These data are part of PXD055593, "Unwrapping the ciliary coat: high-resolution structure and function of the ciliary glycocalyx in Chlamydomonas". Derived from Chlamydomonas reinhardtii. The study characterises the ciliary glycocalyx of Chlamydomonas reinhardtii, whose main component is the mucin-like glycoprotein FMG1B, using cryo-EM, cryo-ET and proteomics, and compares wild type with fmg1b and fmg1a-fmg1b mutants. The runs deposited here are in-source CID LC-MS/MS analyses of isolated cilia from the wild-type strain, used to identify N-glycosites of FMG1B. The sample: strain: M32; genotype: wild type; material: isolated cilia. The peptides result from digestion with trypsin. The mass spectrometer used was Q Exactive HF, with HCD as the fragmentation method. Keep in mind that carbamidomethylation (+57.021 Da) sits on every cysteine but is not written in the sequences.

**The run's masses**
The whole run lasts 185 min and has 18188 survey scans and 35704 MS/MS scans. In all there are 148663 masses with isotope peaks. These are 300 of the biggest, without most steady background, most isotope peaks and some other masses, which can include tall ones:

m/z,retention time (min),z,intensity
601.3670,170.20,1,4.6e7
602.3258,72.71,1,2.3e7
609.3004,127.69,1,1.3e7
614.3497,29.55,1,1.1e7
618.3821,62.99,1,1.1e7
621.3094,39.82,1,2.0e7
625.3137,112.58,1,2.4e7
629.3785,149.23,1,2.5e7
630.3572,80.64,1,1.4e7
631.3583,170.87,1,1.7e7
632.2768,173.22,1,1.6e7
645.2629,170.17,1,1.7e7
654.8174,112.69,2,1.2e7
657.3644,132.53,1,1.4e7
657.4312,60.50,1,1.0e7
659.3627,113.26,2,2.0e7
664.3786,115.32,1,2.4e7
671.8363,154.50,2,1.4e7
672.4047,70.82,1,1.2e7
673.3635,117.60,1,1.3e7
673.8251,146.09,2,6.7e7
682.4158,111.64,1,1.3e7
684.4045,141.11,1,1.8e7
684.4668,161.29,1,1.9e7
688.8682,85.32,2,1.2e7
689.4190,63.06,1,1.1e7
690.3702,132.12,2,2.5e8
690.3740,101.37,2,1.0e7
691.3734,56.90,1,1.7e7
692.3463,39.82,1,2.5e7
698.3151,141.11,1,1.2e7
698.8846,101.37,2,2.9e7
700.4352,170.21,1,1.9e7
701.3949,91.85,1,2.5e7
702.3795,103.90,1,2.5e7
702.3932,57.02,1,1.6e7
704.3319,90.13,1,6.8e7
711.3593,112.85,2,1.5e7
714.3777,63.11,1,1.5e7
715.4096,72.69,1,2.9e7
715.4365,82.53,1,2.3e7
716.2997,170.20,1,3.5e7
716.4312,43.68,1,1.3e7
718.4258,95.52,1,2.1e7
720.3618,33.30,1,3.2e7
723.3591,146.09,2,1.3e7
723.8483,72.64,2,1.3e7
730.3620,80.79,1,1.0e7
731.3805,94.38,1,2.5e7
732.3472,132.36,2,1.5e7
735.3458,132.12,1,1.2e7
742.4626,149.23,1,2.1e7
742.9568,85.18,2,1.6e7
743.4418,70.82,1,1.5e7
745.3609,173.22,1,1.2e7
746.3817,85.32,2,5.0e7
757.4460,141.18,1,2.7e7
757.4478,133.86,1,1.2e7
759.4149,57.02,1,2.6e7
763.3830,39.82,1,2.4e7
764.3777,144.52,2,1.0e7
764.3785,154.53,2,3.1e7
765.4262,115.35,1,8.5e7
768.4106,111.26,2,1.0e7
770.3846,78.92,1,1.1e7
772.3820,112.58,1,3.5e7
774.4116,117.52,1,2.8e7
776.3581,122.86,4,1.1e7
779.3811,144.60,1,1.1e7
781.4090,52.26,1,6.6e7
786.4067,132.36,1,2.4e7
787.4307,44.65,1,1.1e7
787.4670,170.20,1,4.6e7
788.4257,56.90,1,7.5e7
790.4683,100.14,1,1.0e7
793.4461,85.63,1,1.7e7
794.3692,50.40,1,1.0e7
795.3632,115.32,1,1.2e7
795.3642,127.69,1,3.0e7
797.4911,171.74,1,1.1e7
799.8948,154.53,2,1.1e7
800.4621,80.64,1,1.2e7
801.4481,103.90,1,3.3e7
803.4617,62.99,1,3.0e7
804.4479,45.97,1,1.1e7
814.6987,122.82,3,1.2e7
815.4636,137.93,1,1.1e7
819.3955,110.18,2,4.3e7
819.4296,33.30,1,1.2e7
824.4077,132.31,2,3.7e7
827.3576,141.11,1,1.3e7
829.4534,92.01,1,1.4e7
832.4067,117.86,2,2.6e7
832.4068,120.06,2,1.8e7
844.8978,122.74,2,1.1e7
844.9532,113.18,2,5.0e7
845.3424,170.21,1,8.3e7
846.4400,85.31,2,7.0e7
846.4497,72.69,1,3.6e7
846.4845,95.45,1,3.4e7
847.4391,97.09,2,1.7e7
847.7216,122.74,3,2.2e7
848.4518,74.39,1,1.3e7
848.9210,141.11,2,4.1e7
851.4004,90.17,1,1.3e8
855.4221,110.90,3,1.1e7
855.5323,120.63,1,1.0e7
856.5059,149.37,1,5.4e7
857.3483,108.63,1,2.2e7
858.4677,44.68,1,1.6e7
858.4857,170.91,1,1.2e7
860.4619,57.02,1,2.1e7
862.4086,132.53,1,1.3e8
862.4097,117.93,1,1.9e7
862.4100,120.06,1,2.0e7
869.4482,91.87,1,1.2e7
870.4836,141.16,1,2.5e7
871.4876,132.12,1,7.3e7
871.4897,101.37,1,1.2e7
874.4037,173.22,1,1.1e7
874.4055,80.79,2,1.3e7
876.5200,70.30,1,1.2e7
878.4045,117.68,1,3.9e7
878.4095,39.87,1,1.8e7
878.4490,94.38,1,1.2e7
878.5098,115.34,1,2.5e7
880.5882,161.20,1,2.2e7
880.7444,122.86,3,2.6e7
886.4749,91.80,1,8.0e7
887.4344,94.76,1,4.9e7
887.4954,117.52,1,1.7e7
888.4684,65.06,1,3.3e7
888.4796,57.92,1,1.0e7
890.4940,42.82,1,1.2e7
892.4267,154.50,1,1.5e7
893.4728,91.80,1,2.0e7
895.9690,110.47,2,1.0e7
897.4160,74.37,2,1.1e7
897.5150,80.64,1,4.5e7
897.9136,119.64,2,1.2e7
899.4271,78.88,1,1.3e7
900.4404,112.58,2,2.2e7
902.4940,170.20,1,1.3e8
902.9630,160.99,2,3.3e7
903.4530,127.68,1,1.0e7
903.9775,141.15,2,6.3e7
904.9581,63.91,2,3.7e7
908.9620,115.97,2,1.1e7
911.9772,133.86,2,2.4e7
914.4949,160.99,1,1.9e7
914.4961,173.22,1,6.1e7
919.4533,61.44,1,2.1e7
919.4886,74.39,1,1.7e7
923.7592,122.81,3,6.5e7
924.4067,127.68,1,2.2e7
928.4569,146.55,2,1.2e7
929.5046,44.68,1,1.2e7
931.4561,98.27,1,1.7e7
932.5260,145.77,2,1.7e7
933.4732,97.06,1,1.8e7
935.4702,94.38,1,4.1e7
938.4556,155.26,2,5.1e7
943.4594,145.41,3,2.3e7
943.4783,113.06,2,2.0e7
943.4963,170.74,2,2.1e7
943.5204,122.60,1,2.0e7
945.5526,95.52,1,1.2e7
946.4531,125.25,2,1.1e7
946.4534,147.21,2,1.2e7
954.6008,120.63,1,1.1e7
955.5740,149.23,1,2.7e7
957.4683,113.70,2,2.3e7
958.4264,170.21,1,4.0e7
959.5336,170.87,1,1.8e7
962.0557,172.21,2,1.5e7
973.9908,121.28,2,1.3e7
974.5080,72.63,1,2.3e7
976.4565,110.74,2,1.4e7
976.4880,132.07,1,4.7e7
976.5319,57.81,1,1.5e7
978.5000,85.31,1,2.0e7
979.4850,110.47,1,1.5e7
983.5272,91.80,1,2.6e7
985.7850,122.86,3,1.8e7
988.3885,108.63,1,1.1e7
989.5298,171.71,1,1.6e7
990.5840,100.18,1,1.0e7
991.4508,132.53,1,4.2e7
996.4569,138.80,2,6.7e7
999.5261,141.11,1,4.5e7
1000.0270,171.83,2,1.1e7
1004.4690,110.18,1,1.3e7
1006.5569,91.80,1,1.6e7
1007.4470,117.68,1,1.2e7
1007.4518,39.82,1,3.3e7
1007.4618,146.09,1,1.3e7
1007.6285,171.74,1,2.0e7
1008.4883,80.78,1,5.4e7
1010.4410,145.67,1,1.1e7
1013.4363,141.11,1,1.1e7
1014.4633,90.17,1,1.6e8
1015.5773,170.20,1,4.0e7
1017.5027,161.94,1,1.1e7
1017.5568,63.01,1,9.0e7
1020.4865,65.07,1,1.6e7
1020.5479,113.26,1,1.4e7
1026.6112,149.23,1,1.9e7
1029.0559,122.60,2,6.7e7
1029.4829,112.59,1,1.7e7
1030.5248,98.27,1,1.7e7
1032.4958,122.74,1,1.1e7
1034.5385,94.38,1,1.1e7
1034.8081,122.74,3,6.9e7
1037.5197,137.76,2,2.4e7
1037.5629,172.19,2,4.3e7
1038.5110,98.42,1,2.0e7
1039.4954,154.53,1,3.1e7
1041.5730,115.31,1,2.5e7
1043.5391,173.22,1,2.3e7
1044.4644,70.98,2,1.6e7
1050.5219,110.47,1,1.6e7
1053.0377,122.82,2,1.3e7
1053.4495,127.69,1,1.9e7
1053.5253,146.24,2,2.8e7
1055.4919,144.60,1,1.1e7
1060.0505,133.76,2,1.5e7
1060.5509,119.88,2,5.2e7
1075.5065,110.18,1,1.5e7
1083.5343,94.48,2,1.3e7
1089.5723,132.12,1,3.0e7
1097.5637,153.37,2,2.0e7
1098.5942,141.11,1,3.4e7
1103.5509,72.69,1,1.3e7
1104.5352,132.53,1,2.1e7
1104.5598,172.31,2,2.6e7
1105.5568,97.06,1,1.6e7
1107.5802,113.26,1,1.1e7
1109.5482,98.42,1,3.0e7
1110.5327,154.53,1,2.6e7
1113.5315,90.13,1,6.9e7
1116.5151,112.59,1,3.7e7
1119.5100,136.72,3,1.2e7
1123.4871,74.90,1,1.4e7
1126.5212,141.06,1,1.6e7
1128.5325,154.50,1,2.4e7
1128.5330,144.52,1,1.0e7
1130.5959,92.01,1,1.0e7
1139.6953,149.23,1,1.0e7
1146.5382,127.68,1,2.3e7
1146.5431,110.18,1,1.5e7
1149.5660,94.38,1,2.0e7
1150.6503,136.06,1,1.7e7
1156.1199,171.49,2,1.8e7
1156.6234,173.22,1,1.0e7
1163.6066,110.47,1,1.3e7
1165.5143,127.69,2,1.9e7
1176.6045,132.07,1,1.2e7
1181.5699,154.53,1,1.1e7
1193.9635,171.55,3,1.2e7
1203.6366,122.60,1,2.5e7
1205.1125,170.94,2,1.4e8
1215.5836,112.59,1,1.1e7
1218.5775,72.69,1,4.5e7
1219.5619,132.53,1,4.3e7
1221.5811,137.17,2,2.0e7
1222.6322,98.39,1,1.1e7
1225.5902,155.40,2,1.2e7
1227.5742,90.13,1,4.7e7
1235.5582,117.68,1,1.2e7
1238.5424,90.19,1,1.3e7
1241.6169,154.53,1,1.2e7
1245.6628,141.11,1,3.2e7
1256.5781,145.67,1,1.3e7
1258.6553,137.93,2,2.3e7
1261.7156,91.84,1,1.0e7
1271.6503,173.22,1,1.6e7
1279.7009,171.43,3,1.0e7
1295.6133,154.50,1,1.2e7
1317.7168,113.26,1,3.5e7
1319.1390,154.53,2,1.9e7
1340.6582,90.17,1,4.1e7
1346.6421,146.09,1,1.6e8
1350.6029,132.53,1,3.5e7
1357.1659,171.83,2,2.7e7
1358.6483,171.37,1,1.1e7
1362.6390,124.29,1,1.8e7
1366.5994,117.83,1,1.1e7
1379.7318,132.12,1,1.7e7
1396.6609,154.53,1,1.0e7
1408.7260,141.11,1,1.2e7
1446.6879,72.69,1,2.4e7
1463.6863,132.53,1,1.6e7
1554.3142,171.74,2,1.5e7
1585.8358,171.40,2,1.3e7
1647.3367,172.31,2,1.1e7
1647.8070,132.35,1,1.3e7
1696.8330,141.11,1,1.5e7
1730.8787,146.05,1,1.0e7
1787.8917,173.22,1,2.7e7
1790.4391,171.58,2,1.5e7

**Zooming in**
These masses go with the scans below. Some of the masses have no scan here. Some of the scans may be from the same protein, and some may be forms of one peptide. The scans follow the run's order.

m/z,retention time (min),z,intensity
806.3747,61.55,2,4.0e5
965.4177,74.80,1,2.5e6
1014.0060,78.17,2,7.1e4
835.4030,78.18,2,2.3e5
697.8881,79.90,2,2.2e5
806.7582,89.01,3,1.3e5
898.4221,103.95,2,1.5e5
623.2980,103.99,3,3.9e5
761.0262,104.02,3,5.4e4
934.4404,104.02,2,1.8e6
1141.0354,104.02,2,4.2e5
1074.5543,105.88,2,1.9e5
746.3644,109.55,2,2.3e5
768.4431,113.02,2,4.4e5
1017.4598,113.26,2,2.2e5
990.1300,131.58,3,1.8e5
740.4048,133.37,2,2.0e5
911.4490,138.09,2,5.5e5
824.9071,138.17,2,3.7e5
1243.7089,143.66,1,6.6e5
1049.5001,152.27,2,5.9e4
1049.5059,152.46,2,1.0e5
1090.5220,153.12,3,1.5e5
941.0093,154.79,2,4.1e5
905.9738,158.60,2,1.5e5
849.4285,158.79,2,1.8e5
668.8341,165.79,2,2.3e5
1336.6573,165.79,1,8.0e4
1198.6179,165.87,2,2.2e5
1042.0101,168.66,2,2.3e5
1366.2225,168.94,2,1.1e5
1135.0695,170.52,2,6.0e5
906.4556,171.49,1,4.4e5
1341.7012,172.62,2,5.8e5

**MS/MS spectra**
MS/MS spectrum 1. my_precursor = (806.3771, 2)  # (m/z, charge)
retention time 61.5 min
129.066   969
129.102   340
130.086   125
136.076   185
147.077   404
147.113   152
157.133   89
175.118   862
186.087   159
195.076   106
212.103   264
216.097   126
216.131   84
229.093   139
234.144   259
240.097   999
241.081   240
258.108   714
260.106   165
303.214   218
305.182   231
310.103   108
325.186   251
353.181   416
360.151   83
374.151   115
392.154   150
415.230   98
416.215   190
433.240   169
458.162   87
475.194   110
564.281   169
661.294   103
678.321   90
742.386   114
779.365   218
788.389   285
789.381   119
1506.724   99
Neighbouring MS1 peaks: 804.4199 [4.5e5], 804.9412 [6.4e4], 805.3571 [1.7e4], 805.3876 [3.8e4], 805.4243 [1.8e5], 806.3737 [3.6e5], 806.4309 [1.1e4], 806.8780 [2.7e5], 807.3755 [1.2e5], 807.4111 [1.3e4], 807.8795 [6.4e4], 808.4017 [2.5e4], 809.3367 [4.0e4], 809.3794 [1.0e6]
Plausible peptides:
1. EQLANNYTNMQASK - confident
From: Uncharacterized protein (CHLRE_08g367550v5, A0A2K3DGZ5)
Peak annotations:
y1-H2O: 129.102
y1-NH3: 130.086
Imm-Y: 136.076
y1: 147.113
int(AN): 186.087
int(TN): 216.097
y2-H2O: 216.131
int(NN): 229.093
y2: 234.144
b2-H2O: 240.097
b2-NH3: 241.081
b2: 258.108
int(MQ): 260.106
y3: 305.182
b3-H2O: 353.181
int(NMQ): 374.151
int(NNY): 392.154
y4-H2O: 415.230
y4-NH3: 416.215
y4: 433.240
int(TNMQ): 475.194
y5: 564.281
y6-NH3: 661.294
y6: 678.321
y7: 779.365

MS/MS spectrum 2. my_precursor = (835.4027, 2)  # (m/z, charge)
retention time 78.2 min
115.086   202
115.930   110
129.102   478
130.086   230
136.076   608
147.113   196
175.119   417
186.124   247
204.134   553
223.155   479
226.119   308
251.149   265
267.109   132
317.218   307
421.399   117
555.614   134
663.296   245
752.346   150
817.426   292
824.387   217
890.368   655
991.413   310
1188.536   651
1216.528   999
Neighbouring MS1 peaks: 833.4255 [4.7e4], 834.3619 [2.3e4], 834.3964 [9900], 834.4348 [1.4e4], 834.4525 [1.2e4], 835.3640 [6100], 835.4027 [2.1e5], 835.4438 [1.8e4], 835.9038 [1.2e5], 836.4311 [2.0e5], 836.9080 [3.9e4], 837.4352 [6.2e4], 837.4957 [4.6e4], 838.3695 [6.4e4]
Plausible peptides:
1. YGGDERPDTPQHIGK - probable
From: Uncharacterized protein (CHLRE_08g367550v5, A0A2K3DGZ5)
Peak annotations:
y1-H2O: 129.102
y1-NH3: 130.086
Imm-Y: 136.076
y1: 147.113
y2-H2O: 186.124
y2: 204.134
int(HI-CO): 223.155
int(PQ): 226.119
int(HI): 251.149
y3: 317.218
b8: 890.368
b9: 991.413
a11: 1188.536
b11: 1216.528

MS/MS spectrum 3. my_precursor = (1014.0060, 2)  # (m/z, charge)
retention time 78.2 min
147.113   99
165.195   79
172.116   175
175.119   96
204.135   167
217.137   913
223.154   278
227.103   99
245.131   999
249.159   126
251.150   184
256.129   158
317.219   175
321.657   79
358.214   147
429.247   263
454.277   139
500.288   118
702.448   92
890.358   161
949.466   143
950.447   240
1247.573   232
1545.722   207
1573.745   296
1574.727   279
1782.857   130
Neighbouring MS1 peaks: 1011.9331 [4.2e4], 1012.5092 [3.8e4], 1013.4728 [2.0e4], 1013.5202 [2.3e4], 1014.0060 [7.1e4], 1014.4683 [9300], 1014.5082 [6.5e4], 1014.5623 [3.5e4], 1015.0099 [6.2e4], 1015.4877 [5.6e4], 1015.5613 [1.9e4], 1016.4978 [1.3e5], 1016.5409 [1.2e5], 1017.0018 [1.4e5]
Relative to scan 2, the neutral mass is about 357.21 Da heavier. The peaks in common include that scan's y1, y2 and y3. Shifted by that mass: scan 2's b8 to 1247.573 (b11 here), b11 to 1573.745 (b14 here).
Plausible peptides:
1. MLIYGGDERPDTPQHIGK - probable
From: Uncharacterized protein (CHLRE_08g367550v5, A0A2K3DGZ5)
Peak annotations:
y1: 147.113
y2: 204.135
a2: 217.137
int(HI-CO): 223.154
b2: 245.131
int(HI): 251.150
y3: 317.219
b3: 358.214
y4: 454.277
b11: 1247.573
b14: 1573.745
y16: 1782.857

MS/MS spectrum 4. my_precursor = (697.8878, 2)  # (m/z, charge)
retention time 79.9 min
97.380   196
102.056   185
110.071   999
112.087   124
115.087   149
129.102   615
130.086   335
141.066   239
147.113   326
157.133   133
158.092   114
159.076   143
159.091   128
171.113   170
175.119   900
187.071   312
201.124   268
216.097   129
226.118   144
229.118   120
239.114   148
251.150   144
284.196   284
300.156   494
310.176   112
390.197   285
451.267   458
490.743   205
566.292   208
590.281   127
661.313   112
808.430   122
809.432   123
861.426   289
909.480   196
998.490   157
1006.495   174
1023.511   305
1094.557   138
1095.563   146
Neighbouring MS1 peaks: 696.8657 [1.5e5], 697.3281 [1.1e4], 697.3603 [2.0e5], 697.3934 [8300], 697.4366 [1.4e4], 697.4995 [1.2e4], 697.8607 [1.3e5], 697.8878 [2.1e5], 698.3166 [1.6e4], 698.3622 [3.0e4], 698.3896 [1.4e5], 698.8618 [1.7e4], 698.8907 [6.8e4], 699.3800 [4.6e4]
Plausible peptides:
1. LGLLHTVAAEGGEK - confident
From: WW domain-containing protein (CHLRE_10g421950v5, A0A2K3D995)
Peak annotations:
Imm-E: 102.056
Imm-H: 110.071
y1-H2O: 129.102
y1-NH3: 130.086
y1: 147.113
b2: 171.113
b3: 284.196
y4: 390.197
int(LHTV): 451.267
y10-H2O^2+: 490.743
y6: 590.281
y7: 661.313
y9: 861.426
y10: 998.490

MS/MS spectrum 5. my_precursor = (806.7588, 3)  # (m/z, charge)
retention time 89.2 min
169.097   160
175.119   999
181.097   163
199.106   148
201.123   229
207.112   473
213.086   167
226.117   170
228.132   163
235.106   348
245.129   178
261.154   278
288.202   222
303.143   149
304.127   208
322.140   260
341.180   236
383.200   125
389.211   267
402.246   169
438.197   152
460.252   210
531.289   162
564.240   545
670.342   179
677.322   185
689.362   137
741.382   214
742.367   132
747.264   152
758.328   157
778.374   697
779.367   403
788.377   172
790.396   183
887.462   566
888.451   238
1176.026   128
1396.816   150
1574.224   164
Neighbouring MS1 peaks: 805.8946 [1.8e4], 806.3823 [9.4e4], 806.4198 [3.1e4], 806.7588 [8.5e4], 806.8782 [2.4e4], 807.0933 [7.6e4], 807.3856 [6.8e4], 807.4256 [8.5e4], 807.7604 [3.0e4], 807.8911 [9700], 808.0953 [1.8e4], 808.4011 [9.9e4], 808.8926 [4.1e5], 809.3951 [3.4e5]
Plausible peptides:
1. YASLDPDKDTLALKPTSAAAGAGGK - probable
From: WW domain-containing protein (CHLRE_10g421950v5, A0A2K3D995)
Peak annotations:
a2: 207.112
b2: 235.106
y3: 261.154
b3-H2O: 304.127
b3: 322.140
int(PDK): 341.180
y5: 389.211
y6: 460.252
y7: 531.289
int(PDKDTL): 670.342
y9: 689.362
y10: 790.396
y11: 887.462

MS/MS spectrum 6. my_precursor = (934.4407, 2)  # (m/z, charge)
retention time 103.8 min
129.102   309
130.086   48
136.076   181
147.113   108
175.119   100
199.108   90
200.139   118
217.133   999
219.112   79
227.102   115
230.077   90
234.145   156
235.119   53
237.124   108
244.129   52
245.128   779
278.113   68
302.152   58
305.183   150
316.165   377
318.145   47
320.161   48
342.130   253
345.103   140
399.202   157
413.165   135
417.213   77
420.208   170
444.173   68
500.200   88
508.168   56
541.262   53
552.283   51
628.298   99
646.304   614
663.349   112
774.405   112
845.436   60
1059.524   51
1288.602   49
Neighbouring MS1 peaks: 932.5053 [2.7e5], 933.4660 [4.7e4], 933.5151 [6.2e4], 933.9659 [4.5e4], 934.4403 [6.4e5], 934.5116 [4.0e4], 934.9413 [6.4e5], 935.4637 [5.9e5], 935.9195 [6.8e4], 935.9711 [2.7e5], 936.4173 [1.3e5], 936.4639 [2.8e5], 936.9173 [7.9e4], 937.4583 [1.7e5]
Plausible peptides:
1. PFATYNDDVAKPEDASK - confident
From: Uncharacterized protein (CHLRE_08g367550v5, A0A2K3DGZ5)
Peak annotations:
y1-H2O: 129.102
y1-NH3: 130.086
Imm-Y: 136.076
y1: 147.113
int(PE-CO): 199.108
int(AK): 200.139
a2: 217.133
int(FA): 219.112
int(PE): 227.102
int(ND): 230.077
y2: 234.145
b2: 245.128
int(YN): 278.113
int(FAT-H2O): 302.152
y3: 305.183
b3: 316.165
int(FAT): 320.161
int(PED): 342.130
int(NDD): 345.103
b4-H2O: 399.202
int(PEDA): 413.165
b4: 417.213
y4: 420.208
int(NDDV): 444.173
int(PEDAS): 500.200
int(YNDD): 508.168
y6-H2O: 628.298
y6: 646.304
y7: 774.405
y8: 845.436
y10: 1059.524
y12: 1288.602

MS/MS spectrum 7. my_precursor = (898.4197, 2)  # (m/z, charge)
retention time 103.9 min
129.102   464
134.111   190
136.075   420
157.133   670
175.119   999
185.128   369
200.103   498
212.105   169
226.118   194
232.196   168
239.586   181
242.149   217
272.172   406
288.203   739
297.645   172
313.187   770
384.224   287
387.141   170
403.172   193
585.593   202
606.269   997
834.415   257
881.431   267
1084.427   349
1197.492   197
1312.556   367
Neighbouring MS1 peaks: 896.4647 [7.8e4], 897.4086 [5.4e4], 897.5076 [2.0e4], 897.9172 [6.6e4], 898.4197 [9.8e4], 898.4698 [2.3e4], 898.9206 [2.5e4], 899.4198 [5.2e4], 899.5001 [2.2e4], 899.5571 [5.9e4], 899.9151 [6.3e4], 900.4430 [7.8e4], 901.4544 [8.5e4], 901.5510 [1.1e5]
Plausible peptides:
1. AIQAVDIYEADGENMR at M+1 - probable
From: WW domain-containing protein (CHLRE_10g421950v5, A0A2K3D995)
Peak annotations:
Imm-Y: 136.075
a2: 157.133
y1: 175.119
b2: 185.128
int(QA): 200.103
int(IQ): 242.149
b3: 313.187
b4: 384.224
y3-NH3: 403.172
y5: 606.269
y9: 1084.427
y11: 1312.556

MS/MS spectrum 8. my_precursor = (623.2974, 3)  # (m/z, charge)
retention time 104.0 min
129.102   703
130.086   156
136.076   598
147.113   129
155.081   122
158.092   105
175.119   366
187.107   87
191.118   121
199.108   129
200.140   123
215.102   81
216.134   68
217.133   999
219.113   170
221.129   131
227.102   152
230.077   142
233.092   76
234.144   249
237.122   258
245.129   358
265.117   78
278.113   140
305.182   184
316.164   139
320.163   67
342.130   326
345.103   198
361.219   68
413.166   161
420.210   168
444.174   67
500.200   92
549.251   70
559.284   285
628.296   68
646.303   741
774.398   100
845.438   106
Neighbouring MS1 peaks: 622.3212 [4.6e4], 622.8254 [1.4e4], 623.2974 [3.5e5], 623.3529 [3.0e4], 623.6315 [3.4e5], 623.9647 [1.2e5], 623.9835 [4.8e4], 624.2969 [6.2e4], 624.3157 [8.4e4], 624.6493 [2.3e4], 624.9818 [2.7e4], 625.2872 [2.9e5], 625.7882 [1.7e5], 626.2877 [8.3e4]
Same neutral mass as scan 6, in a different charge state and at about the same time. The peaks in common include scan 6's b3, y1, y2, y3, y4, y6, y7 and y8.
Plausible peptides:
1. PFATYNDDVAKPEDASK - confident
From: Uncharacterized protein (CHLRE_08g367550v5, A0A2K3DGZ5)
Peak annotations:
y1-H2O: 129.102
y1-NH3: 130.086
Imm-Y: 136.076
y1: 147.113
int(DV-CO): 187.107
int(FA-CO): 191.118
int(PE-CO): 199.108
int(AK): 200.140
int(DV): 215.102
y2-H2O: 216.134
a2: 217.133
int(FA): 219.113
int(PE): 227.102
int(ND): 230.077
y2: 234.144
int(TY-CO): 237.122
b2: 245.129
int(TY): 265.117
int(YN): 278.113
y3: 305.182
b3: 316.164
int(FAT): 320.163
int(PED): 342.130
int(NDD): 345.103
int(PEDA): 413.166
y4: 420.210
int(NDDV): 444.174
int(PEDAS): 500.200
y5: 549.251
y6-H2O: 628.296
y6: 646.303
y7: 774.398
y8: 845.438

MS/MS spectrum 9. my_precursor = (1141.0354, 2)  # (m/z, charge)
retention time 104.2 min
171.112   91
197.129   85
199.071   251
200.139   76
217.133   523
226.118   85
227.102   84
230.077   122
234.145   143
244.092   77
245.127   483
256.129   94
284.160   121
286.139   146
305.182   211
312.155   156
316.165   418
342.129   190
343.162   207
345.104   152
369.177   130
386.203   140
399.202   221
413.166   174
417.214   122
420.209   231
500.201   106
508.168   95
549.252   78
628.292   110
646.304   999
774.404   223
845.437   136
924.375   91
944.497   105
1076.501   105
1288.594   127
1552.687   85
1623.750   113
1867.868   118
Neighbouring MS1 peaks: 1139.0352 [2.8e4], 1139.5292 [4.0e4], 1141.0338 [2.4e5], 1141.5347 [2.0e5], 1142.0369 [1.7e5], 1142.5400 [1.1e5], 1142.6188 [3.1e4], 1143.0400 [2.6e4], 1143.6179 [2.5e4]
Relative to scan 8, the neutral mass is about 413.19 Da heavier. The two peak together, so the shorter may have broken off the longer in the ion source. Shared peaks include that scan's y2, y3, y4, y5, y6, y7 and y8.
Plausible peptides:
1. DGLGAPFATYNDDVAKPEDASK - confident
From: Uncharacterized protein (CHLRE_08g367550v5, A0A2K3DGZ5)
Peak annotations:
int(GL): 171.112
int(AK): 200.139
int(PF-CO): 217.133
int(GAP): 226.118
int(PE): 227.102
int(ND): 230.077
y2: 234.145
int(PF): 245.127
b3: 286.139
y3: 305.182
int(APF): 316.165
int(PED): 342.129
b4: 343.162
int(NDD): 345.104
int(PEDA): 413.166
int(PFAT): 417.214
y4: 420.209
int(PEDAS): 500.201
int(YNDD): 508.168
y5: 549.252
y6-H2O: 628.292
y6: 646.304
y7: 774.404
y8: 845.437
y9: 944.497
y12: 1288.594
y15: 1623.750
y17: 1867.868

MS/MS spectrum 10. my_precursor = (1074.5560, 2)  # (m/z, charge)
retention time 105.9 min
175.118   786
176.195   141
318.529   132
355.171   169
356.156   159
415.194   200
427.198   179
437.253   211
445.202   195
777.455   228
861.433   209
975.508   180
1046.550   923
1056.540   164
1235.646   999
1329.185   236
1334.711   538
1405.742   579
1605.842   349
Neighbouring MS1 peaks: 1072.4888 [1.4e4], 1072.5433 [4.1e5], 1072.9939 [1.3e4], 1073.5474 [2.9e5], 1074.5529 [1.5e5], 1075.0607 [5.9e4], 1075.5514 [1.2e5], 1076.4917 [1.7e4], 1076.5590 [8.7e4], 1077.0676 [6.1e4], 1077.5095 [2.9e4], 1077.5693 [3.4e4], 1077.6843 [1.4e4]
Plausible peptides:
1. VTGGSAAAQAVGGGSAEGGILVYR - probable
From: Nephrocystin 3-like N-terminal domain-containing protein (CHLRE_01g039500v5, A0A2K3E799)
Peak annotations:
y1: 175.118
y3: 437.253
y7: 777.455
y10-H2O: 1046.550
y13: 1235.646
y14: 1334.711
y15: 1405.742

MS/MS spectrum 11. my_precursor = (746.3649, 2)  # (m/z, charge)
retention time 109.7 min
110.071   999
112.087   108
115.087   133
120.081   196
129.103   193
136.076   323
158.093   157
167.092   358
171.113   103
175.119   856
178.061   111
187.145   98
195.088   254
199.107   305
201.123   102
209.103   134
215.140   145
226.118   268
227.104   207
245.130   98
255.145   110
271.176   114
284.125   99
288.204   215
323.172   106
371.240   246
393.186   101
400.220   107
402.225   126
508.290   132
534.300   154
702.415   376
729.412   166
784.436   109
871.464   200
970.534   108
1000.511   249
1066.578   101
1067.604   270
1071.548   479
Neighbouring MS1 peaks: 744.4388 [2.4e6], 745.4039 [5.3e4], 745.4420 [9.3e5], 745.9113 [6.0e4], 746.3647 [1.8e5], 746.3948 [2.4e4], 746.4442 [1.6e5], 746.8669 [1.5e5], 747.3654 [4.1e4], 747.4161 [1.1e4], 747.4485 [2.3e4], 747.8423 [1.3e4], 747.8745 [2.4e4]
Plausible peptides:
1. PEGHAESYLGYIR - confident
From: Dynein axonemal heavy chain 7 (CHLRE_05g244250v5, A0A2K3DSC5)
Peak annotations:
Imm-H: 110.071
Imm-R-NH3: 112.087
Imm-Y: 136.076
y1-NH3: 158.093
int(GH-CO): 167.092
int(LG): 171.113
y1: 175.119
int(GH): 195.088
a2: 199.107
int(HA): 209.103
b2: 227.104
y2-NH3: 271.176
b3: 284.125
y2: 288.204
y4: 508.290
y6: 784.436
y7: 871.464
y8: 1000.511
y9: 1071.548

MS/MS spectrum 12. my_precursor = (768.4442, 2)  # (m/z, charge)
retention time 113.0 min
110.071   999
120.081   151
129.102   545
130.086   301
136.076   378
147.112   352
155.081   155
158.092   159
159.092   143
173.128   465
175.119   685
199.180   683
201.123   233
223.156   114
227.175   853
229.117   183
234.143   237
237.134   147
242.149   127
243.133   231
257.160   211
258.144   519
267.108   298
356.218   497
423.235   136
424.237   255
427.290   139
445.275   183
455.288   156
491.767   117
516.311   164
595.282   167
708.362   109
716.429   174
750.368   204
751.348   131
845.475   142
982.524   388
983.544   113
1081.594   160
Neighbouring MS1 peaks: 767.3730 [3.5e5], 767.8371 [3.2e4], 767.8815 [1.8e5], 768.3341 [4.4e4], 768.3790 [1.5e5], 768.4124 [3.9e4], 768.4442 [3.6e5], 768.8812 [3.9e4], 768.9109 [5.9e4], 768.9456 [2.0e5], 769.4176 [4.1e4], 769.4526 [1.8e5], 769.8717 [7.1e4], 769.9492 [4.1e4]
Plausible peptides:
1. LLEVVHESLAGLQK - confident
From: Dynein axonemal heavy chain 7 (CHLRE_05g244250v5, A0A2K3DSC5)
Peak annotations:
Imm-H: 110.071
y1-H2O: 129.102
y1-NH3: 130.086
y1: 147.112
int(SL-CO): 173.128
a2: 199.180
int(SL): 201.123
b2: 227.175
int(EV): 229.117
int(VH): 237.134
int(LQ): 242.149
int(LE): 243.133
y2-H2O: 257.160
y2-NH3: 258.144
int(HE): 267.108
b3: 356.218
y8^2+: 423.235
a4: 427.290
y4: 445.275
b4: 455.288
y9^2+: 491.767
y5: 516.311
y7: 716.429
y8: 845.475
y9: 982.524
y10: 1081.594

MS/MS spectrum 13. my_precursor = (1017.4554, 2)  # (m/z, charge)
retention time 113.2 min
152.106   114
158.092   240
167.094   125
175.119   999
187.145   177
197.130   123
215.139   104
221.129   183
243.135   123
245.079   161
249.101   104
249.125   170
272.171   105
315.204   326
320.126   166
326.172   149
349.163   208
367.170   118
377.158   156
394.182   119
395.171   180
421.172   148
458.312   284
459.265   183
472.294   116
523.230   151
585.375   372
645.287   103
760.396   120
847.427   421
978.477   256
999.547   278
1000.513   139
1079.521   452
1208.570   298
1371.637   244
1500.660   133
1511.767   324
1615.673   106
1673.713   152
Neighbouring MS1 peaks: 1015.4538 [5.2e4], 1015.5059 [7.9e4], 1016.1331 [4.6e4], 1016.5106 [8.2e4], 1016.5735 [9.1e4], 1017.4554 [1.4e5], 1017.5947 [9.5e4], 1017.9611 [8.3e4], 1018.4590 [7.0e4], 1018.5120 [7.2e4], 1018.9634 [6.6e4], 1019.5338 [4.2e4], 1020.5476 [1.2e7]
Plausible peptides:
1. LTFGDEYETMSTAEVNAR - confident
From: Nephrocystin 3-like N-terminal domain-containing protein (CHLRE_01g039500v5, A0A2K3E799)
Peak annotations:
y1-NH3: 158.092
y1: 175.119
a2: 187.145
b2-H2O: 197.130
b2: 215.139
int(TF-CO): 221.129
int(DE): 245.079
int(TF): 249.125
int(FGD): 320.126
int(TFGD): 421.172
y4: 459.265
b6-H2O: 645.287
y7: 760.396
y8: 847.427
y9: 978.477
y10: 1079.521
y11: 1208.570
y12: 1371.637
y13: 1500.660
y14: 1615.673

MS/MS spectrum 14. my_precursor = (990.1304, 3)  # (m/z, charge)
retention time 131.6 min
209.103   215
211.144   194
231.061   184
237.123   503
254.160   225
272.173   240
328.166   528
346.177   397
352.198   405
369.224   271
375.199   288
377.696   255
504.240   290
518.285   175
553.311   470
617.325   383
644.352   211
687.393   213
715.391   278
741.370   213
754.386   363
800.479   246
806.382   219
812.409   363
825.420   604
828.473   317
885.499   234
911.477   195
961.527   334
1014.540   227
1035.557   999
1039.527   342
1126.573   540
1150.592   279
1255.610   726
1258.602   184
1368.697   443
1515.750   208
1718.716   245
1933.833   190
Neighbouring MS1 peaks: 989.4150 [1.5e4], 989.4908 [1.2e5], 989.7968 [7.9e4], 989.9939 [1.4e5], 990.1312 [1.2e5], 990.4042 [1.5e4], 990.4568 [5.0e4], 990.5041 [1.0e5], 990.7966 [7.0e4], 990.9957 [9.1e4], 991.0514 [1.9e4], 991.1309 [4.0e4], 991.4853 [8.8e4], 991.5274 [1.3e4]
Plausible peptides:
1. RPSVGFALGEEDDDDDVDPIAHLEAER at M+1 - confident
From: Uncharacterized protein (CHLRE_12g486208v5, A0A2K3D2E8)
Peak annotations:
int(AH): 209.103
int(PI): 211.144
int(DD): 231.061
b2: 254.160
y3: 375.199
y6^2+: 377.696
y4: 504.240
y9^2+: 518.285
y5: 617.325
b6: 644.352
a7: 687.393
b7: 715.391
y6: 754.386
a8: 800.479
y7: 825.420
b8: 828.473
b9: 885.499
b10: 1014.540
y9: 1035.557
y10: 1150.592
b12: 1258.602
b16: 1718.716

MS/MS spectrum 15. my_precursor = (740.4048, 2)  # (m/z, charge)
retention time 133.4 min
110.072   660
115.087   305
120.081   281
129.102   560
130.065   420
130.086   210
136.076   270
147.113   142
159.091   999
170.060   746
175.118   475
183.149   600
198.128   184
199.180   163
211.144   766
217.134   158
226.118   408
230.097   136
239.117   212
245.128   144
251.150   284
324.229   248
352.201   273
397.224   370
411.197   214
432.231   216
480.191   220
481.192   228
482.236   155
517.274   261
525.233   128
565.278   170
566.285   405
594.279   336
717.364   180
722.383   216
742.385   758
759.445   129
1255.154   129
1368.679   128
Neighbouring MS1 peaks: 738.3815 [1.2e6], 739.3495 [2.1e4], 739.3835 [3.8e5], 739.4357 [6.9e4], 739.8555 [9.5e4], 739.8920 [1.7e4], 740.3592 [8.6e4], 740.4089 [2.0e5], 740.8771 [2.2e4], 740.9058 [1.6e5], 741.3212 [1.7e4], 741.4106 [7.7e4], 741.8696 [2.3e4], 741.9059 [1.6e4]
Plausible peptides:
1. WPLLIDPQGQANK - likely
From: Dynein axonemal heavy chain 7 (CHLRE_05g244250v5, A0A2K3DSC5), if the peptide is right
Peak annotations:
y1-H2O: 129.102
y1-NH3: 130.086
y1: 147.113
Imm-W: 159.091
int(PLL): 324.229
b3: 397.224
int(PQGQ): 411.197
int(PQGQA): 482.236
y5: 517.274
y7: 742.385

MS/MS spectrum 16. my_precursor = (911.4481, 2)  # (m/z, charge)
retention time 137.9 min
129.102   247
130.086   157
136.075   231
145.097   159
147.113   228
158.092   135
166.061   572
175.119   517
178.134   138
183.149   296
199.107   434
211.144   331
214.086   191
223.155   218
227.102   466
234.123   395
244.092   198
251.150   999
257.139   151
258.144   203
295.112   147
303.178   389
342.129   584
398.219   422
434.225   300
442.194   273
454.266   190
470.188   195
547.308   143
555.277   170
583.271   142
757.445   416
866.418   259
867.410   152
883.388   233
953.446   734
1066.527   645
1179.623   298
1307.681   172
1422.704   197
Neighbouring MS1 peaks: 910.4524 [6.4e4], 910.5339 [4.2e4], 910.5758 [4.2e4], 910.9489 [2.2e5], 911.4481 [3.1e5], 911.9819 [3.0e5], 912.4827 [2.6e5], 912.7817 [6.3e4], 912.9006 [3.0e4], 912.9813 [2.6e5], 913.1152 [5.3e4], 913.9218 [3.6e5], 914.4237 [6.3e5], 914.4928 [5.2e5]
Plausible peptides:
1. TAPEDGALISGMFVEGAR at M+1 - probable
From: Dynein axonemal heavy chain 7 (CHLRE_05g244250v5, A0A2K3DSC5)
Peak annotations:
a2: 145.097
y1-NH3: 158.092
y1: 175.119
int(DGA): 244.092
int(ISG): 258.144
y3: 303.178
int(PED): 342.129
int(PEDGA): 470.188
int(PEDGAL): 583.271
y8: 866.418
y9: 953.446
y10: 1066.527
y11: 1179.623
y13: 1307.681
y14: 1422.704

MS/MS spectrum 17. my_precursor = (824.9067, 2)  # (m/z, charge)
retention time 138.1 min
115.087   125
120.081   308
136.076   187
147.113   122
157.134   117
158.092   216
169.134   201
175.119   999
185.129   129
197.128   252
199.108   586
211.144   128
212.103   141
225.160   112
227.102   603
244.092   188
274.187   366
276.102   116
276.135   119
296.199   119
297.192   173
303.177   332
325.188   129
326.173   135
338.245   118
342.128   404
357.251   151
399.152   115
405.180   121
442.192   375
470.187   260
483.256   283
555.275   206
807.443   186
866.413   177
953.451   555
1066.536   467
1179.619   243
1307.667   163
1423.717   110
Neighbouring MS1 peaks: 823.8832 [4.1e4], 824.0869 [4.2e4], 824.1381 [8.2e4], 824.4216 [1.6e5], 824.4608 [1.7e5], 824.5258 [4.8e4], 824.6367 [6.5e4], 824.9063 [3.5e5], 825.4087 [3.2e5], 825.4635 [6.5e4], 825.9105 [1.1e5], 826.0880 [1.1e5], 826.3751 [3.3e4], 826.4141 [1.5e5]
Plausible peptides:
1. PEDGALISGMFVEGAR - confident
From: Dynein axonemal heavy chain 7 (CHLRE_05g244250v5, A0A2K3DSC5)
Peak annotations:
Imm-F: 120.081
int(AL-CO): 157.134
y1-NH3: 158.092
y1: 175.119
int(AL): 185.129
a2: 199.108
b2: 227.102
int(DGA): 244.092
int(SGM): 276.102
y3: 303.177
b3: 342.128
b4: 399.152
a5: 442.192
b5: 470.187
y8: 866.413
y9: 953.451
y10: 1066.536
y11: 1179.619
y13: 1307.667

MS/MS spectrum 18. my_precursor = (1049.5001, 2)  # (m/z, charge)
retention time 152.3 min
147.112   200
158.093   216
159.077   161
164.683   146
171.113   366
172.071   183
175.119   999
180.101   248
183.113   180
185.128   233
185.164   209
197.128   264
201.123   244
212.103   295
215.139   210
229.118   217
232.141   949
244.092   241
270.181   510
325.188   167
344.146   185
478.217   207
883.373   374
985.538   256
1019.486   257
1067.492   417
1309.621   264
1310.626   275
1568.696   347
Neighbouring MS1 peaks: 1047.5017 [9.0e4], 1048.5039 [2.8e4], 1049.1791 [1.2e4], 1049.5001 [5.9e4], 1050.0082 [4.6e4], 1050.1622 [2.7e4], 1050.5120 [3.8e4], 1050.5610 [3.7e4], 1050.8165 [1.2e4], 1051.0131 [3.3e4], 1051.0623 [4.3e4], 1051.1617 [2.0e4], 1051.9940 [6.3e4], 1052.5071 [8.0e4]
Plausible peptides:
1. GLVLM(+15.99)SGDLEALGNAMYDGR - probable
From: Dynein axonemal heavy chain 7 (CHLRE_05g244250v5, A0A2K3DSC5)
Peak annotations:
y1-NH3: 158.093
b2: 171.113
int(GN): 172.071
y1: 175.119
int(AL): 185.128
int(DL-CO): 201.123
int(DL): 229.118
y2: 232.141
b3: 270.181
y8: 883.373
y10: 1067.492
y12: 1309.621
y12 isotope: 1310.626
y15: 1568.696

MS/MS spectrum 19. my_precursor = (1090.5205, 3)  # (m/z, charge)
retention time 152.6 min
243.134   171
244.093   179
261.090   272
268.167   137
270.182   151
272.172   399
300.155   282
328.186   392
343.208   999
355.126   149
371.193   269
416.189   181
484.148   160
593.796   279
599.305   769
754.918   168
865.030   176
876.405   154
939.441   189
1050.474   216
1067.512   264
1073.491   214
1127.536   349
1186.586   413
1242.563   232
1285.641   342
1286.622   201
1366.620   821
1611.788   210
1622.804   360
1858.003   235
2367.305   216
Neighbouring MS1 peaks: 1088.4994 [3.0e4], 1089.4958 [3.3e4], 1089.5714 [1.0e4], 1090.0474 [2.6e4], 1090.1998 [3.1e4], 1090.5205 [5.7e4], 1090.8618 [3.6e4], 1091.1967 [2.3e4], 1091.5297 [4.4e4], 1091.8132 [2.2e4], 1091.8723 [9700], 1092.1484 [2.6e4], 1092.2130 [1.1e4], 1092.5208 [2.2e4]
Plausible peptides:
1. GVLATTGHSTNFVMELMIPSDQPQDHWTR at M+1 - probable
From: Dynein axonemal heavy chain 7 (CHLRE_05g244250v5, A0A2K3DSC5)
Peak annotations:
b3: 270.182
y4^2+: 300.155
b12^2+: 593.796
y4: 599.305
y7: 939.441
y8-NH3: 1050.474
y8: 1067.512
b12: 1186.586
b13: 1285.641
y11: 1366.620

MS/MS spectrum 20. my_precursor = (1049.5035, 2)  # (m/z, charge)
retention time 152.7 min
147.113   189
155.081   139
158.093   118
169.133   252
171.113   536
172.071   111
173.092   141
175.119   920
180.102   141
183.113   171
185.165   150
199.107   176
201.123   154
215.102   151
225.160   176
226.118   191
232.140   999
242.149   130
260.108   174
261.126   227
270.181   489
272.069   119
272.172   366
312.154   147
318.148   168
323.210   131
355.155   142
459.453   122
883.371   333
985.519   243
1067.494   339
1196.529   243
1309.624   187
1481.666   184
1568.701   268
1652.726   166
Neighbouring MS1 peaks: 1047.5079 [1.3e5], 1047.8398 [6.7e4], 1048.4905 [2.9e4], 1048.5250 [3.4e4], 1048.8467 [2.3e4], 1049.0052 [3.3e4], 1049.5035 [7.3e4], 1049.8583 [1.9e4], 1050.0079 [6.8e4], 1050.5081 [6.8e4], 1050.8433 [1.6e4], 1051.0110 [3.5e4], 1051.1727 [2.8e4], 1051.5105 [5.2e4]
The same precursor as scan 18 and at about the same time. Shared peaks include that scan's b2, b3, y1, y2, y8, y10, y12 and y15.
Plausible peptides:
1. GLVLM(+15.99)SGDLEALGNAMYDGR - confident
From: Dynein axonemal heavy chain 7 (CHLRE_05g244250v5, A0A2K3DSC5)
Peak annotations:
y1-NH3: 158.093
b2: 171.113
int(GN): 172.071
y1: 175.119
y2: 232.140
int(ALG): 242.149
int(LM(+15.99)): 261.126
b3: 270.181
y8: 883.371
y10: 1067.494
y11: 1196.529
y12: 1309.624
y14: 1481.666
y15: 1568.701

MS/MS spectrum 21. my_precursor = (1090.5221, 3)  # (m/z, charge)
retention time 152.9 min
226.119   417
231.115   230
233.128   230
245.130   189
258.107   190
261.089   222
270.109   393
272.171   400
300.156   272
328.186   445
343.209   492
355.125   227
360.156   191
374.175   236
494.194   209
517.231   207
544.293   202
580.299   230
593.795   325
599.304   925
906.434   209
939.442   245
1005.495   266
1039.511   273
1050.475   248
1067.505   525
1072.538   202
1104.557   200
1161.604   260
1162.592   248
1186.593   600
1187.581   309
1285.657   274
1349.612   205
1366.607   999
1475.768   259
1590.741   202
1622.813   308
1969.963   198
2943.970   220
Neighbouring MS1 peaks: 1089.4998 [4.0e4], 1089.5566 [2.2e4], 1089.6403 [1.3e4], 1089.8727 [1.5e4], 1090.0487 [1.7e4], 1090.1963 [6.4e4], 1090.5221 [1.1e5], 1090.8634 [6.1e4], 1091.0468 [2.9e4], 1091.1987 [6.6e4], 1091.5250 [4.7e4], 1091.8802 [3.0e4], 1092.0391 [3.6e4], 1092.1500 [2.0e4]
Plausible peptides:
1. GVLATTGHSTNFVMELMIPSDQPQDHWTR at M+1 - probable
From: Dynein axonemal heavy chain 7 (CHLRE_05g244250v5, A0A2K3DSC5)
Peak annotations:
y4^2+: 300.156
int(VME): 360.156
int(MEL): 374.175
b12^2+: 593.795
y4: 599.304
y7: 939.442
b11: 1039.511
y8-NH3: 1050.475
y8: 1067.505
b12: 1186.593
b13: 1285.657
y11-NH3: 1349.612
y11: 1366.607

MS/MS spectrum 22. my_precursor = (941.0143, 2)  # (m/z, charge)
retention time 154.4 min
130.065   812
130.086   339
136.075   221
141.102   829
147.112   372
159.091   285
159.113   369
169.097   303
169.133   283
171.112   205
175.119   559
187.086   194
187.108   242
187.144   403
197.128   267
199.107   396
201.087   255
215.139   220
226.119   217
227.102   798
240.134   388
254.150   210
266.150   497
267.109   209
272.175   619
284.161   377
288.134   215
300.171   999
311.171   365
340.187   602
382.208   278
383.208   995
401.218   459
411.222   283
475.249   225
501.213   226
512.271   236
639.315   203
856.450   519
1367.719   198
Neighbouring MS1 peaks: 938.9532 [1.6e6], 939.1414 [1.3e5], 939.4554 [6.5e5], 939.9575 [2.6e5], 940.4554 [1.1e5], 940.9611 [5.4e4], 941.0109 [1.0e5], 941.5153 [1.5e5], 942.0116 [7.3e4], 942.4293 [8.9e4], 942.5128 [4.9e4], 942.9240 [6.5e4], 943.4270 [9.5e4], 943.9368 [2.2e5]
Plausible peptides:
1. IWTIPELATPAAAAAADAK - probable
From: Nephrocystin 3-like N-terminal domain-containing protein (CHLRE_01g039500v5, A0A2K3E799)
Peak annotations:
y1-NH3: 130.086
y1: 147.112
Imm-W: 159.091
int(PAA): 240.134
a2: 272.175
b2: 300.171
int(PAAA): 311.171
int(IPE): 340.187
int(PAAAA): 382.208
b3-H2O: 383.208
b3: 401.218
int(PELA): 411.222
y5: 475.249
int(PELAT): 512.271
y10: 856.450
y15: 1367.719

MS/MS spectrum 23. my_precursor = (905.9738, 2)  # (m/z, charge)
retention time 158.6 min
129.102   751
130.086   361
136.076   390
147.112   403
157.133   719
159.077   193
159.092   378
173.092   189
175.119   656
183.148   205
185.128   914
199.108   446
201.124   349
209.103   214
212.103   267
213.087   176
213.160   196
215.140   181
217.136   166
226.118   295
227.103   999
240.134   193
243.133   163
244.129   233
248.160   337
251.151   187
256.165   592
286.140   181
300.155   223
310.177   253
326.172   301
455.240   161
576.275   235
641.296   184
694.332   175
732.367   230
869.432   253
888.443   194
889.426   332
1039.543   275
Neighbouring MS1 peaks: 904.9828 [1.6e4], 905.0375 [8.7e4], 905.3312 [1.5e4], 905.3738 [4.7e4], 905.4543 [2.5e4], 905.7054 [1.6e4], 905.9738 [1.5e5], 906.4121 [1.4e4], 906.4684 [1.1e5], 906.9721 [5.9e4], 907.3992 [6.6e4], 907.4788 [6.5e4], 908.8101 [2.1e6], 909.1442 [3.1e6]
Plausible peptides:
1. LADPEVFGLHANADITK - likely
From: Dynein axonemal heavy chain 7 (CHLRE_05g244250v5, A0A2K3DSC5), if the peptide is right
Peak annotations:
y1-H2O: 129.102
y1-NH3: 130.086
y1: 147.112
a2: 157.133
b2: 185.128
y2: 248.160
b3: 300.155
int(PEV): 326.172
int(FGLH): 455.240
y8: 869.432
y10: 1039.543

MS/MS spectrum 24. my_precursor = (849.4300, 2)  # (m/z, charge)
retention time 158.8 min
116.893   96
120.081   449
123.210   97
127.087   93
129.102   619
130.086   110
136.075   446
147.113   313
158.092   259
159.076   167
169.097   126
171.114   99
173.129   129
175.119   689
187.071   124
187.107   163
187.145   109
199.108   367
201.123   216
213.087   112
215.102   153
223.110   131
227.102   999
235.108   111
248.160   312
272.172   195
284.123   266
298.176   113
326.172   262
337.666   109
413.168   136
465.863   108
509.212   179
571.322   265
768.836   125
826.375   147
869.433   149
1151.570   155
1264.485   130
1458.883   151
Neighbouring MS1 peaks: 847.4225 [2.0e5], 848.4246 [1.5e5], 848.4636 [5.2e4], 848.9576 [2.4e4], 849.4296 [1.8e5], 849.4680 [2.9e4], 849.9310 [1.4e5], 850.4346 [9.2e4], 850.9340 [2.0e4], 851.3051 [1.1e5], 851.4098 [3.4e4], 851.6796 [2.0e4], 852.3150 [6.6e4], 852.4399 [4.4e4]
Plausible peptides:
1. ADPEVFGLHANADITK - probable
From: Dynein axonemal heavy chain 7 (CHLRE_05g244250v5, A0A2K3DSC5)
Peak annotations:
Imm-F: 120.081
y1-H2O: 129.102
y1-NH3: 130.086
y1: 147.113
a2: 159.076
b2: 187.071
y2: 248.160
b3: 284.123
int(PEV): 326.172
b4: 413.168
y8: 869.433
b11: 1151.570

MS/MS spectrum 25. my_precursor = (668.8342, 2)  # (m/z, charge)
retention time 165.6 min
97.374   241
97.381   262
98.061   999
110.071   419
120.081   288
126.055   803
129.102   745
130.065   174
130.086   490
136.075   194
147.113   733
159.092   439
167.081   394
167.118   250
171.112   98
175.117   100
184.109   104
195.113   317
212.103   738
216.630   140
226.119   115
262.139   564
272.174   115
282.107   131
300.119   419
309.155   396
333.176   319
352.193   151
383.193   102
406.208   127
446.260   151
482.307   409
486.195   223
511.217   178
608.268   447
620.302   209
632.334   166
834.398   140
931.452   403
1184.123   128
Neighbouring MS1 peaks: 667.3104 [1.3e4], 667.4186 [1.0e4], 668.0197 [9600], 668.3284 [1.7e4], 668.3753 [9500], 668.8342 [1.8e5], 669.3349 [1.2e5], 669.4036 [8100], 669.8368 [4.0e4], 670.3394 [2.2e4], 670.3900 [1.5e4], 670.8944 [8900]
Plausible peptides:
1. PPPNPSDWLADK - confident
From: Dynein axonemal heavy chain 7 (CHLRE_05g244250v5, A0A2K3DSC5)
Peak annotations:
y1-H2O: 129.102
y1-NH3: 130.086
y1: 147.113
Imm-W: 159.092
a2: 167.118
b2: 195.113
y2: 262.139
int(PSD-H2O): 282.107
int(PSD): 300.119
int(PPN): 309.155
y3: 333.176
b4: 406.208
y4: 446.260
int(PSDW): 486.195
int(PNPSD): 511.217
int(PPNPSD): 608.268
y11^2+: 620.302
y5: 632.334
y7: 834.398
y8: 931.452

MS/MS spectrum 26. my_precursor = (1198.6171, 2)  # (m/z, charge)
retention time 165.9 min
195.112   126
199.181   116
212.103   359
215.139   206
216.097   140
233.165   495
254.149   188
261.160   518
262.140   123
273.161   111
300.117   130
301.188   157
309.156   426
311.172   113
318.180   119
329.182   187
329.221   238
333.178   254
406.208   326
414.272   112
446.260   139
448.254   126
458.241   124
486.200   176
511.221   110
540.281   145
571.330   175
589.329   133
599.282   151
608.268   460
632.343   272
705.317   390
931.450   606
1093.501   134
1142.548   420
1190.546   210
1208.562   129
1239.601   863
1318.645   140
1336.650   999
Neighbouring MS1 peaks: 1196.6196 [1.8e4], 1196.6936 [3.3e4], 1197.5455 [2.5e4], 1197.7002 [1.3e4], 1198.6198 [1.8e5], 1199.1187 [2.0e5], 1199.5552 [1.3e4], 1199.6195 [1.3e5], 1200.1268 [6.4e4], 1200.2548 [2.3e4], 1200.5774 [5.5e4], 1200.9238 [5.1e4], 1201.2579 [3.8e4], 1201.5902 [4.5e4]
Relative to scan 25, this peptide measures about 1059.57 Da heavier. Recurring here: that scan's y2, y3, y4, y5 and y8.
Plausible peptides:
1. FLLTGGIGTAEPPPNPSDWLADK - probable
From: Dynein axonemal heavy chain 7 (CHLRE_05g244250v5, A0A2K3DSC5)
Peak annotations:
int(PP): 195.112
int(PN): 212.103
int(LT): 215.139
int(TGG): 216.097
a2: 233.165
b2: 261.160
y2: 262.140
int(PSD): 300.117
int(PPN): 309.156
int(LTGG): 329.182
y3: 333.178
int(PPPN): 406.208
y4: 446.260
int(PSDW): 486.200
b6-H2O: 571.330
b6: 589.329
int(PSDWL): 599.282
int(PPNPSD): 608.268
y5: 632.343
y8: 931.450
y10: 1142.548
y11: 1239.601
y12-H2O: 1318.645
y12: 1336.650

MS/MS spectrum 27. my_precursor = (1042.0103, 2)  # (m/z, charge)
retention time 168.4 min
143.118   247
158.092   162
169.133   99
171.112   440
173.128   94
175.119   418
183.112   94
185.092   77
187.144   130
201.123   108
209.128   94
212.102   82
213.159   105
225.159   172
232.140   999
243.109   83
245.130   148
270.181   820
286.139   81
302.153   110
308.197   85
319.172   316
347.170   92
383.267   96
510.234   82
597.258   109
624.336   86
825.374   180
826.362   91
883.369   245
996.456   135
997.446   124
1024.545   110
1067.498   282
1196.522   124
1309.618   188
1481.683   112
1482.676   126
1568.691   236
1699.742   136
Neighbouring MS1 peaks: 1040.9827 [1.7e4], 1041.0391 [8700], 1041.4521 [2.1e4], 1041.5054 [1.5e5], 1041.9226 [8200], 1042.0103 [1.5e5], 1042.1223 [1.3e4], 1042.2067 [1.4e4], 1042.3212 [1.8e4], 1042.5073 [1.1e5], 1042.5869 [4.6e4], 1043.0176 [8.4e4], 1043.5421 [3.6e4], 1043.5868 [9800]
Plausible peptides:
1. GLVLMSGDLEALGNAMYDGR at M+1 - confident
From: Dynein axonemal heavy chain 7 (CHLRE_05g244250v5, A0A2K3DSC5)
Peak annotations:
a2: 143.118
y1-NH3: 158.092
b2: 171.112
y1: 175.119
int(LV): 213.159
y2: 232.140
int(GNA): 243.109
int(LM): 245.130
b3: 270.181
int(GDL): 286.139
y3: 347.170
b4: 383.267
y4: 510.234
y7: 826.362
y8: 883.369
y9: 996.456
y10: 1067.498
y11: 1196.522
y12: 1309.618
y14: 1481.683
y14 isotope: 1482.676
y15: 1568.691
y16: 1699.742

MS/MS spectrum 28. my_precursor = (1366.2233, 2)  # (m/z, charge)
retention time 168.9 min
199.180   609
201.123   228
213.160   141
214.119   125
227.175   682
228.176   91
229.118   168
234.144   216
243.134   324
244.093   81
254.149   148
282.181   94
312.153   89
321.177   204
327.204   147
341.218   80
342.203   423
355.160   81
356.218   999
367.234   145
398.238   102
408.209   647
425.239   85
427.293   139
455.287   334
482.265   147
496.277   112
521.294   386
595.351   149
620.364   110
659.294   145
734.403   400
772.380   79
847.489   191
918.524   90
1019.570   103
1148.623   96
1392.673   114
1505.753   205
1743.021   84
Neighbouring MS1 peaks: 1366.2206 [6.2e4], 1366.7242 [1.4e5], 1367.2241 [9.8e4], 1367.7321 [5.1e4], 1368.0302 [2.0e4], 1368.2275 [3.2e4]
Plausible peptides:
1. IIEVLSASEGNILEDETAINVISSSK - confident
From: Dynein axonemal heavy chain 7 (CHLRE_05g244250v5, A0A2K3DSC5)
Peak annotations:
a2: 199.180
int(LS): 201.123
int(VL): 213.160
int(NV): 214.119
b2: 227.175
int(EV): 229.118
y2: 234.144
int(IE): 243.134
y3: 321.177
int(INV): 327.204
int(NIL): 341.218
int(IEV): 342.203
b3: 356.218
int(GNIL): 398.238
y4: 408.209
a4: 427.293
b4: 455.287
y5: 521.294
y6: 620.364
y7: 734.403
y8: 847.489
y9: 918.524
y10: 1019.570
y11: 1148.623
y13: 1392.673
y14: 1505.753

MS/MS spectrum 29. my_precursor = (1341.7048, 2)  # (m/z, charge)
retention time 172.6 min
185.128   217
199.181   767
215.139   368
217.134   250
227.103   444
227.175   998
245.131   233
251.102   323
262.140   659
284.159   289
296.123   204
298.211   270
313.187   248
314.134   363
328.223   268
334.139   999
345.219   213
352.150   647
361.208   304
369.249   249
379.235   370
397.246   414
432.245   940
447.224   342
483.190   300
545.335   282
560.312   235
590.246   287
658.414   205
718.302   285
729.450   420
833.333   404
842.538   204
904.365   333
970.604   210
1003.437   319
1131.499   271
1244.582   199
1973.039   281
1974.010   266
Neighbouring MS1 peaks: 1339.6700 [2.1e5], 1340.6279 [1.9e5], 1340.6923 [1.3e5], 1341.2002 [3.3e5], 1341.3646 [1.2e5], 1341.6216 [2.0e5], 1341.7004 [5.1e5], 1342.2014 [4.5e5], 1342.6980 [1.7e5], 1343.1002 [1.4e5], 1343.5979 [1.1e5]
Plausible peptides:
1. IITSYMPESFEQDAVQIALIAVDK at M+1 - probable
From: Dynein 11 kDa light chain, flagellar outer arm (Q39579)
Peak annotations:
int(IA): 185.128
a2: 199.181
int(IT): 215.139
int(PE): 227.103
b2: 227.175
int(SY): 251.102
y2: 262.140
int(PES-H2O): 296.123
int(IAL): 298.211
int(QIA): 313.187
int(PES): 314.134
b3: 328.223
int(TSY-H2O): 334.139
int(TSY): 352.150
y3: 361.208
int(ALIA): 369.249
b4-H2O: 397.246
y4: 432.245
int(TSYM): 483.190
y5: 545.335
b5-H2O: 560.312
int(PESFE): 590.246
y6: 658.414
int(PESFEQ): 718.302
y7: 729.450
y8: 842.538
y9: 970.604
y18: 1973.039

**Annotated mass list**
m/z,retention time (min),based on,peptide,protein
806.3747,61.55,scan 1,EQLANNYTNMQASK,Uncharacterized protein (A0A2K3DGZ5)
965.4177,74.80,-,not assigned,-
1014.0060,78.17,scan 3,MLIYGGDERPDTPQHIGK,Uncharacterized protein (A0A2K3DGZ5)
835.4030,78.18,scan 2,YGGDERPDTPQHIGK,Uncharacterized protein (A0A2K3DGZ5)
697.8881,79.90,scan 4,LGLLHTVAAEGGEK,WW domain-containing protein (A0A2K3D995)
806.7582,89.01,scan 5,YASLDPDKDTLALKPTSAAAGAGGK,WW domain-containing protein (A0A2K3D995)
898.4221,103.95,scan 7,AIQAVDIYEADGENMR at M+1,WW domain-containing protein (A0A2K3D995)
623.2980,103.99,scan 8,PFATYNDDVAKPEDASK,Uncharacterized protein (A0A2K3DGZ5)
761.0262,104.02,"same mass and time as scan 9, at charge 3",DGLGAPFATYNDDVAKPEDASK,Uncharacterized protein (A0A2K3DGZ5)
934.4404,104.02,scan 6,PFATYNDDVAKPEDASK,Uncharacterized protein (A0A2K3DGZ5)
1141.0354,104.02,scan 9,DGLGAPFATYNDDVAKPEDASK,Uncharacterized protein (A0A2K3DGZ5)
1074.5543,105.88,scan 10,VTGGSAAAQAVGGGSAEGGILVYR,Nephrocystin 3-like N-terminal domain-containing protein (A0A2K3E799)
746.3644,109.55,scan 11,PEGHAESYLGYIR,Dynein axonemal heavy chain 7 (A0A2K3DSC5)
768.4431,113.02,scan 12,LLEVVHESLAGLQK,Dynein axonemal heavy chain 7 (A0A2K3DSC5)
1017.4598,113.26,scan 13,LTFGDEYETMSTAEVNAR,Nephrocystin 3-like N-terminal domain-containing protein (A0A2K3E799)
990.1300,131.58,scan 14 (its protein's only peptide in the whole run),RPSVGFALGEEDDDDDVDPIAHLEAER at M+1,Uncharacterized protein (A0A2K3D2E8) (rests on one peptide)
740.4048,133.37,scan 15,WPLLIDPQGQANK (uncertain),"Dynein axonemal heavy chain 7 (A0A2K3DSC5), if the peptide is right"
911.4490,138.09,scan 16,TAPEDGALISGMFVEGAR at M+1,Dynein axonemal heavy chain 7 (A0A2K3DSC5)
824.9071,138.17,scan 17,PEDGALISGMFVEGAR,Dynein axonemal heavy chain 7 (A0A2K3DSC5)
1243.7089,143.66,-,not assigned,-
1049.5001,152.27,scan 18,GLVLM(+15.99)SGDLEALGNAMYDGR,Dynein axonemal heavy chain 7 (A0A2K3DSC5)
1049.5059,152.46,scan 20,GLVLM(+15.99)SGDLEALGNAMYDGR,Dynein axonemal heavy chain 7 (A0A2K3DSC5)
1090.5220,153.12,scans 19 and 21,GVLATTGHSTNFVMELMIPSDQPQDHWTR at M+1,Dynein axonemal heavy chain 7 (A0A2K3DSC5)
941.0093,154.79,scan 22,IWTIPELATPAAAAAADAK,Nephrocystin 3-like N-terminal domain-containing protein (A0A2K3E799)
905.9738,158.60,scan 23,LADPEVFGLHANADITK (uncertain),"Dynein axonemal heavy chain 7 (A0A2K3DSC5), if the peptide is right"
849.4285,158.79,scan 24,ADPEVFGLHANADITK,Dynein axonemal heavy chain 7 (A0A2K3DSC5)
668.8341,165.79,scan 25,PPPNPSDWLADK,Dynein axonemal heavy chain 7 (A0A2K3DSC5)
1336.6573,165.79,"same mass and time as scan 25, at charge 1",PPPNPSDWLADK,Dynein axonemal heavy chain 7 (A0A2K3DSC5)
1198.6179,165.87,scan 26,FLLTGGIGTAEPPPNPSDWLADK,Dynein axonemal heavy chain 7 (A0A2K3DSC5)
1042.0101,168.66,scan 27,GLVLMSGDLEALGNAMYDGR at M+1,Dynein axonemal heavy chain 7 (A0A2K3DSC5)
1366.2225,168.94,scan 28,IIEVLSASEGNILEDETAINVISSSK,Dynein axonemal heavy chain 7 (A0A2K3DSC5)
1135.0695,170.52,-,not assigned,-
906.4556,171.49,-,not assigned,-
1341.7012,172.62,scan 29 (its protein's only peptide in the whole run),IITSYMPESFEQDAVQIALIAVDK at M+1,"Dynein 11 kDa light chain, flagellar outer arm (Q39579) (rests on one peptide)"

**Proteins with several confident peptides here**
- Scans 1, 2, 3, 6, 8 and 9: 5 peptides of Uncharacterized protein (CHLRE_08g367550v5, A0A2K3DGZ5). These scans cover residues 27-44, 51-72 and 99-112 of its 127 residues.
- Scans 4, 5 and 7: 3 peptides of WW domain-containing protein (CHLRE_10g421950v5, A0A2K3D995). These scans cover residues 266-290, 627-640 and 727-742 of its 755 residues.
- Scans 10, 13 and 22: 3 peptides of Nephrocystin 3-like N-terminal domain-containing protein (CHLRE_01g039500v5, A0A2K3E799). These scans cover residues 79-96, 550-573 and 1152-1170 of its 1481 residues.
- Scans 11, 12, 16, 17, 18, 19, 20, 21, 24, 25, 26, 27 and 28: 10 peptides of Dynein axonemal heavy chain 7 (CHLRE_05g244250v5, A0A2K3DSC5). These scans cover residues 3428-3453, 3582-3604, 3966-3978, 3984-3999, 4078-4091, 4095-4114, 4202-4219 and 4270-4298 of its 4309 residues. Scans 15 and 23 may belong here too.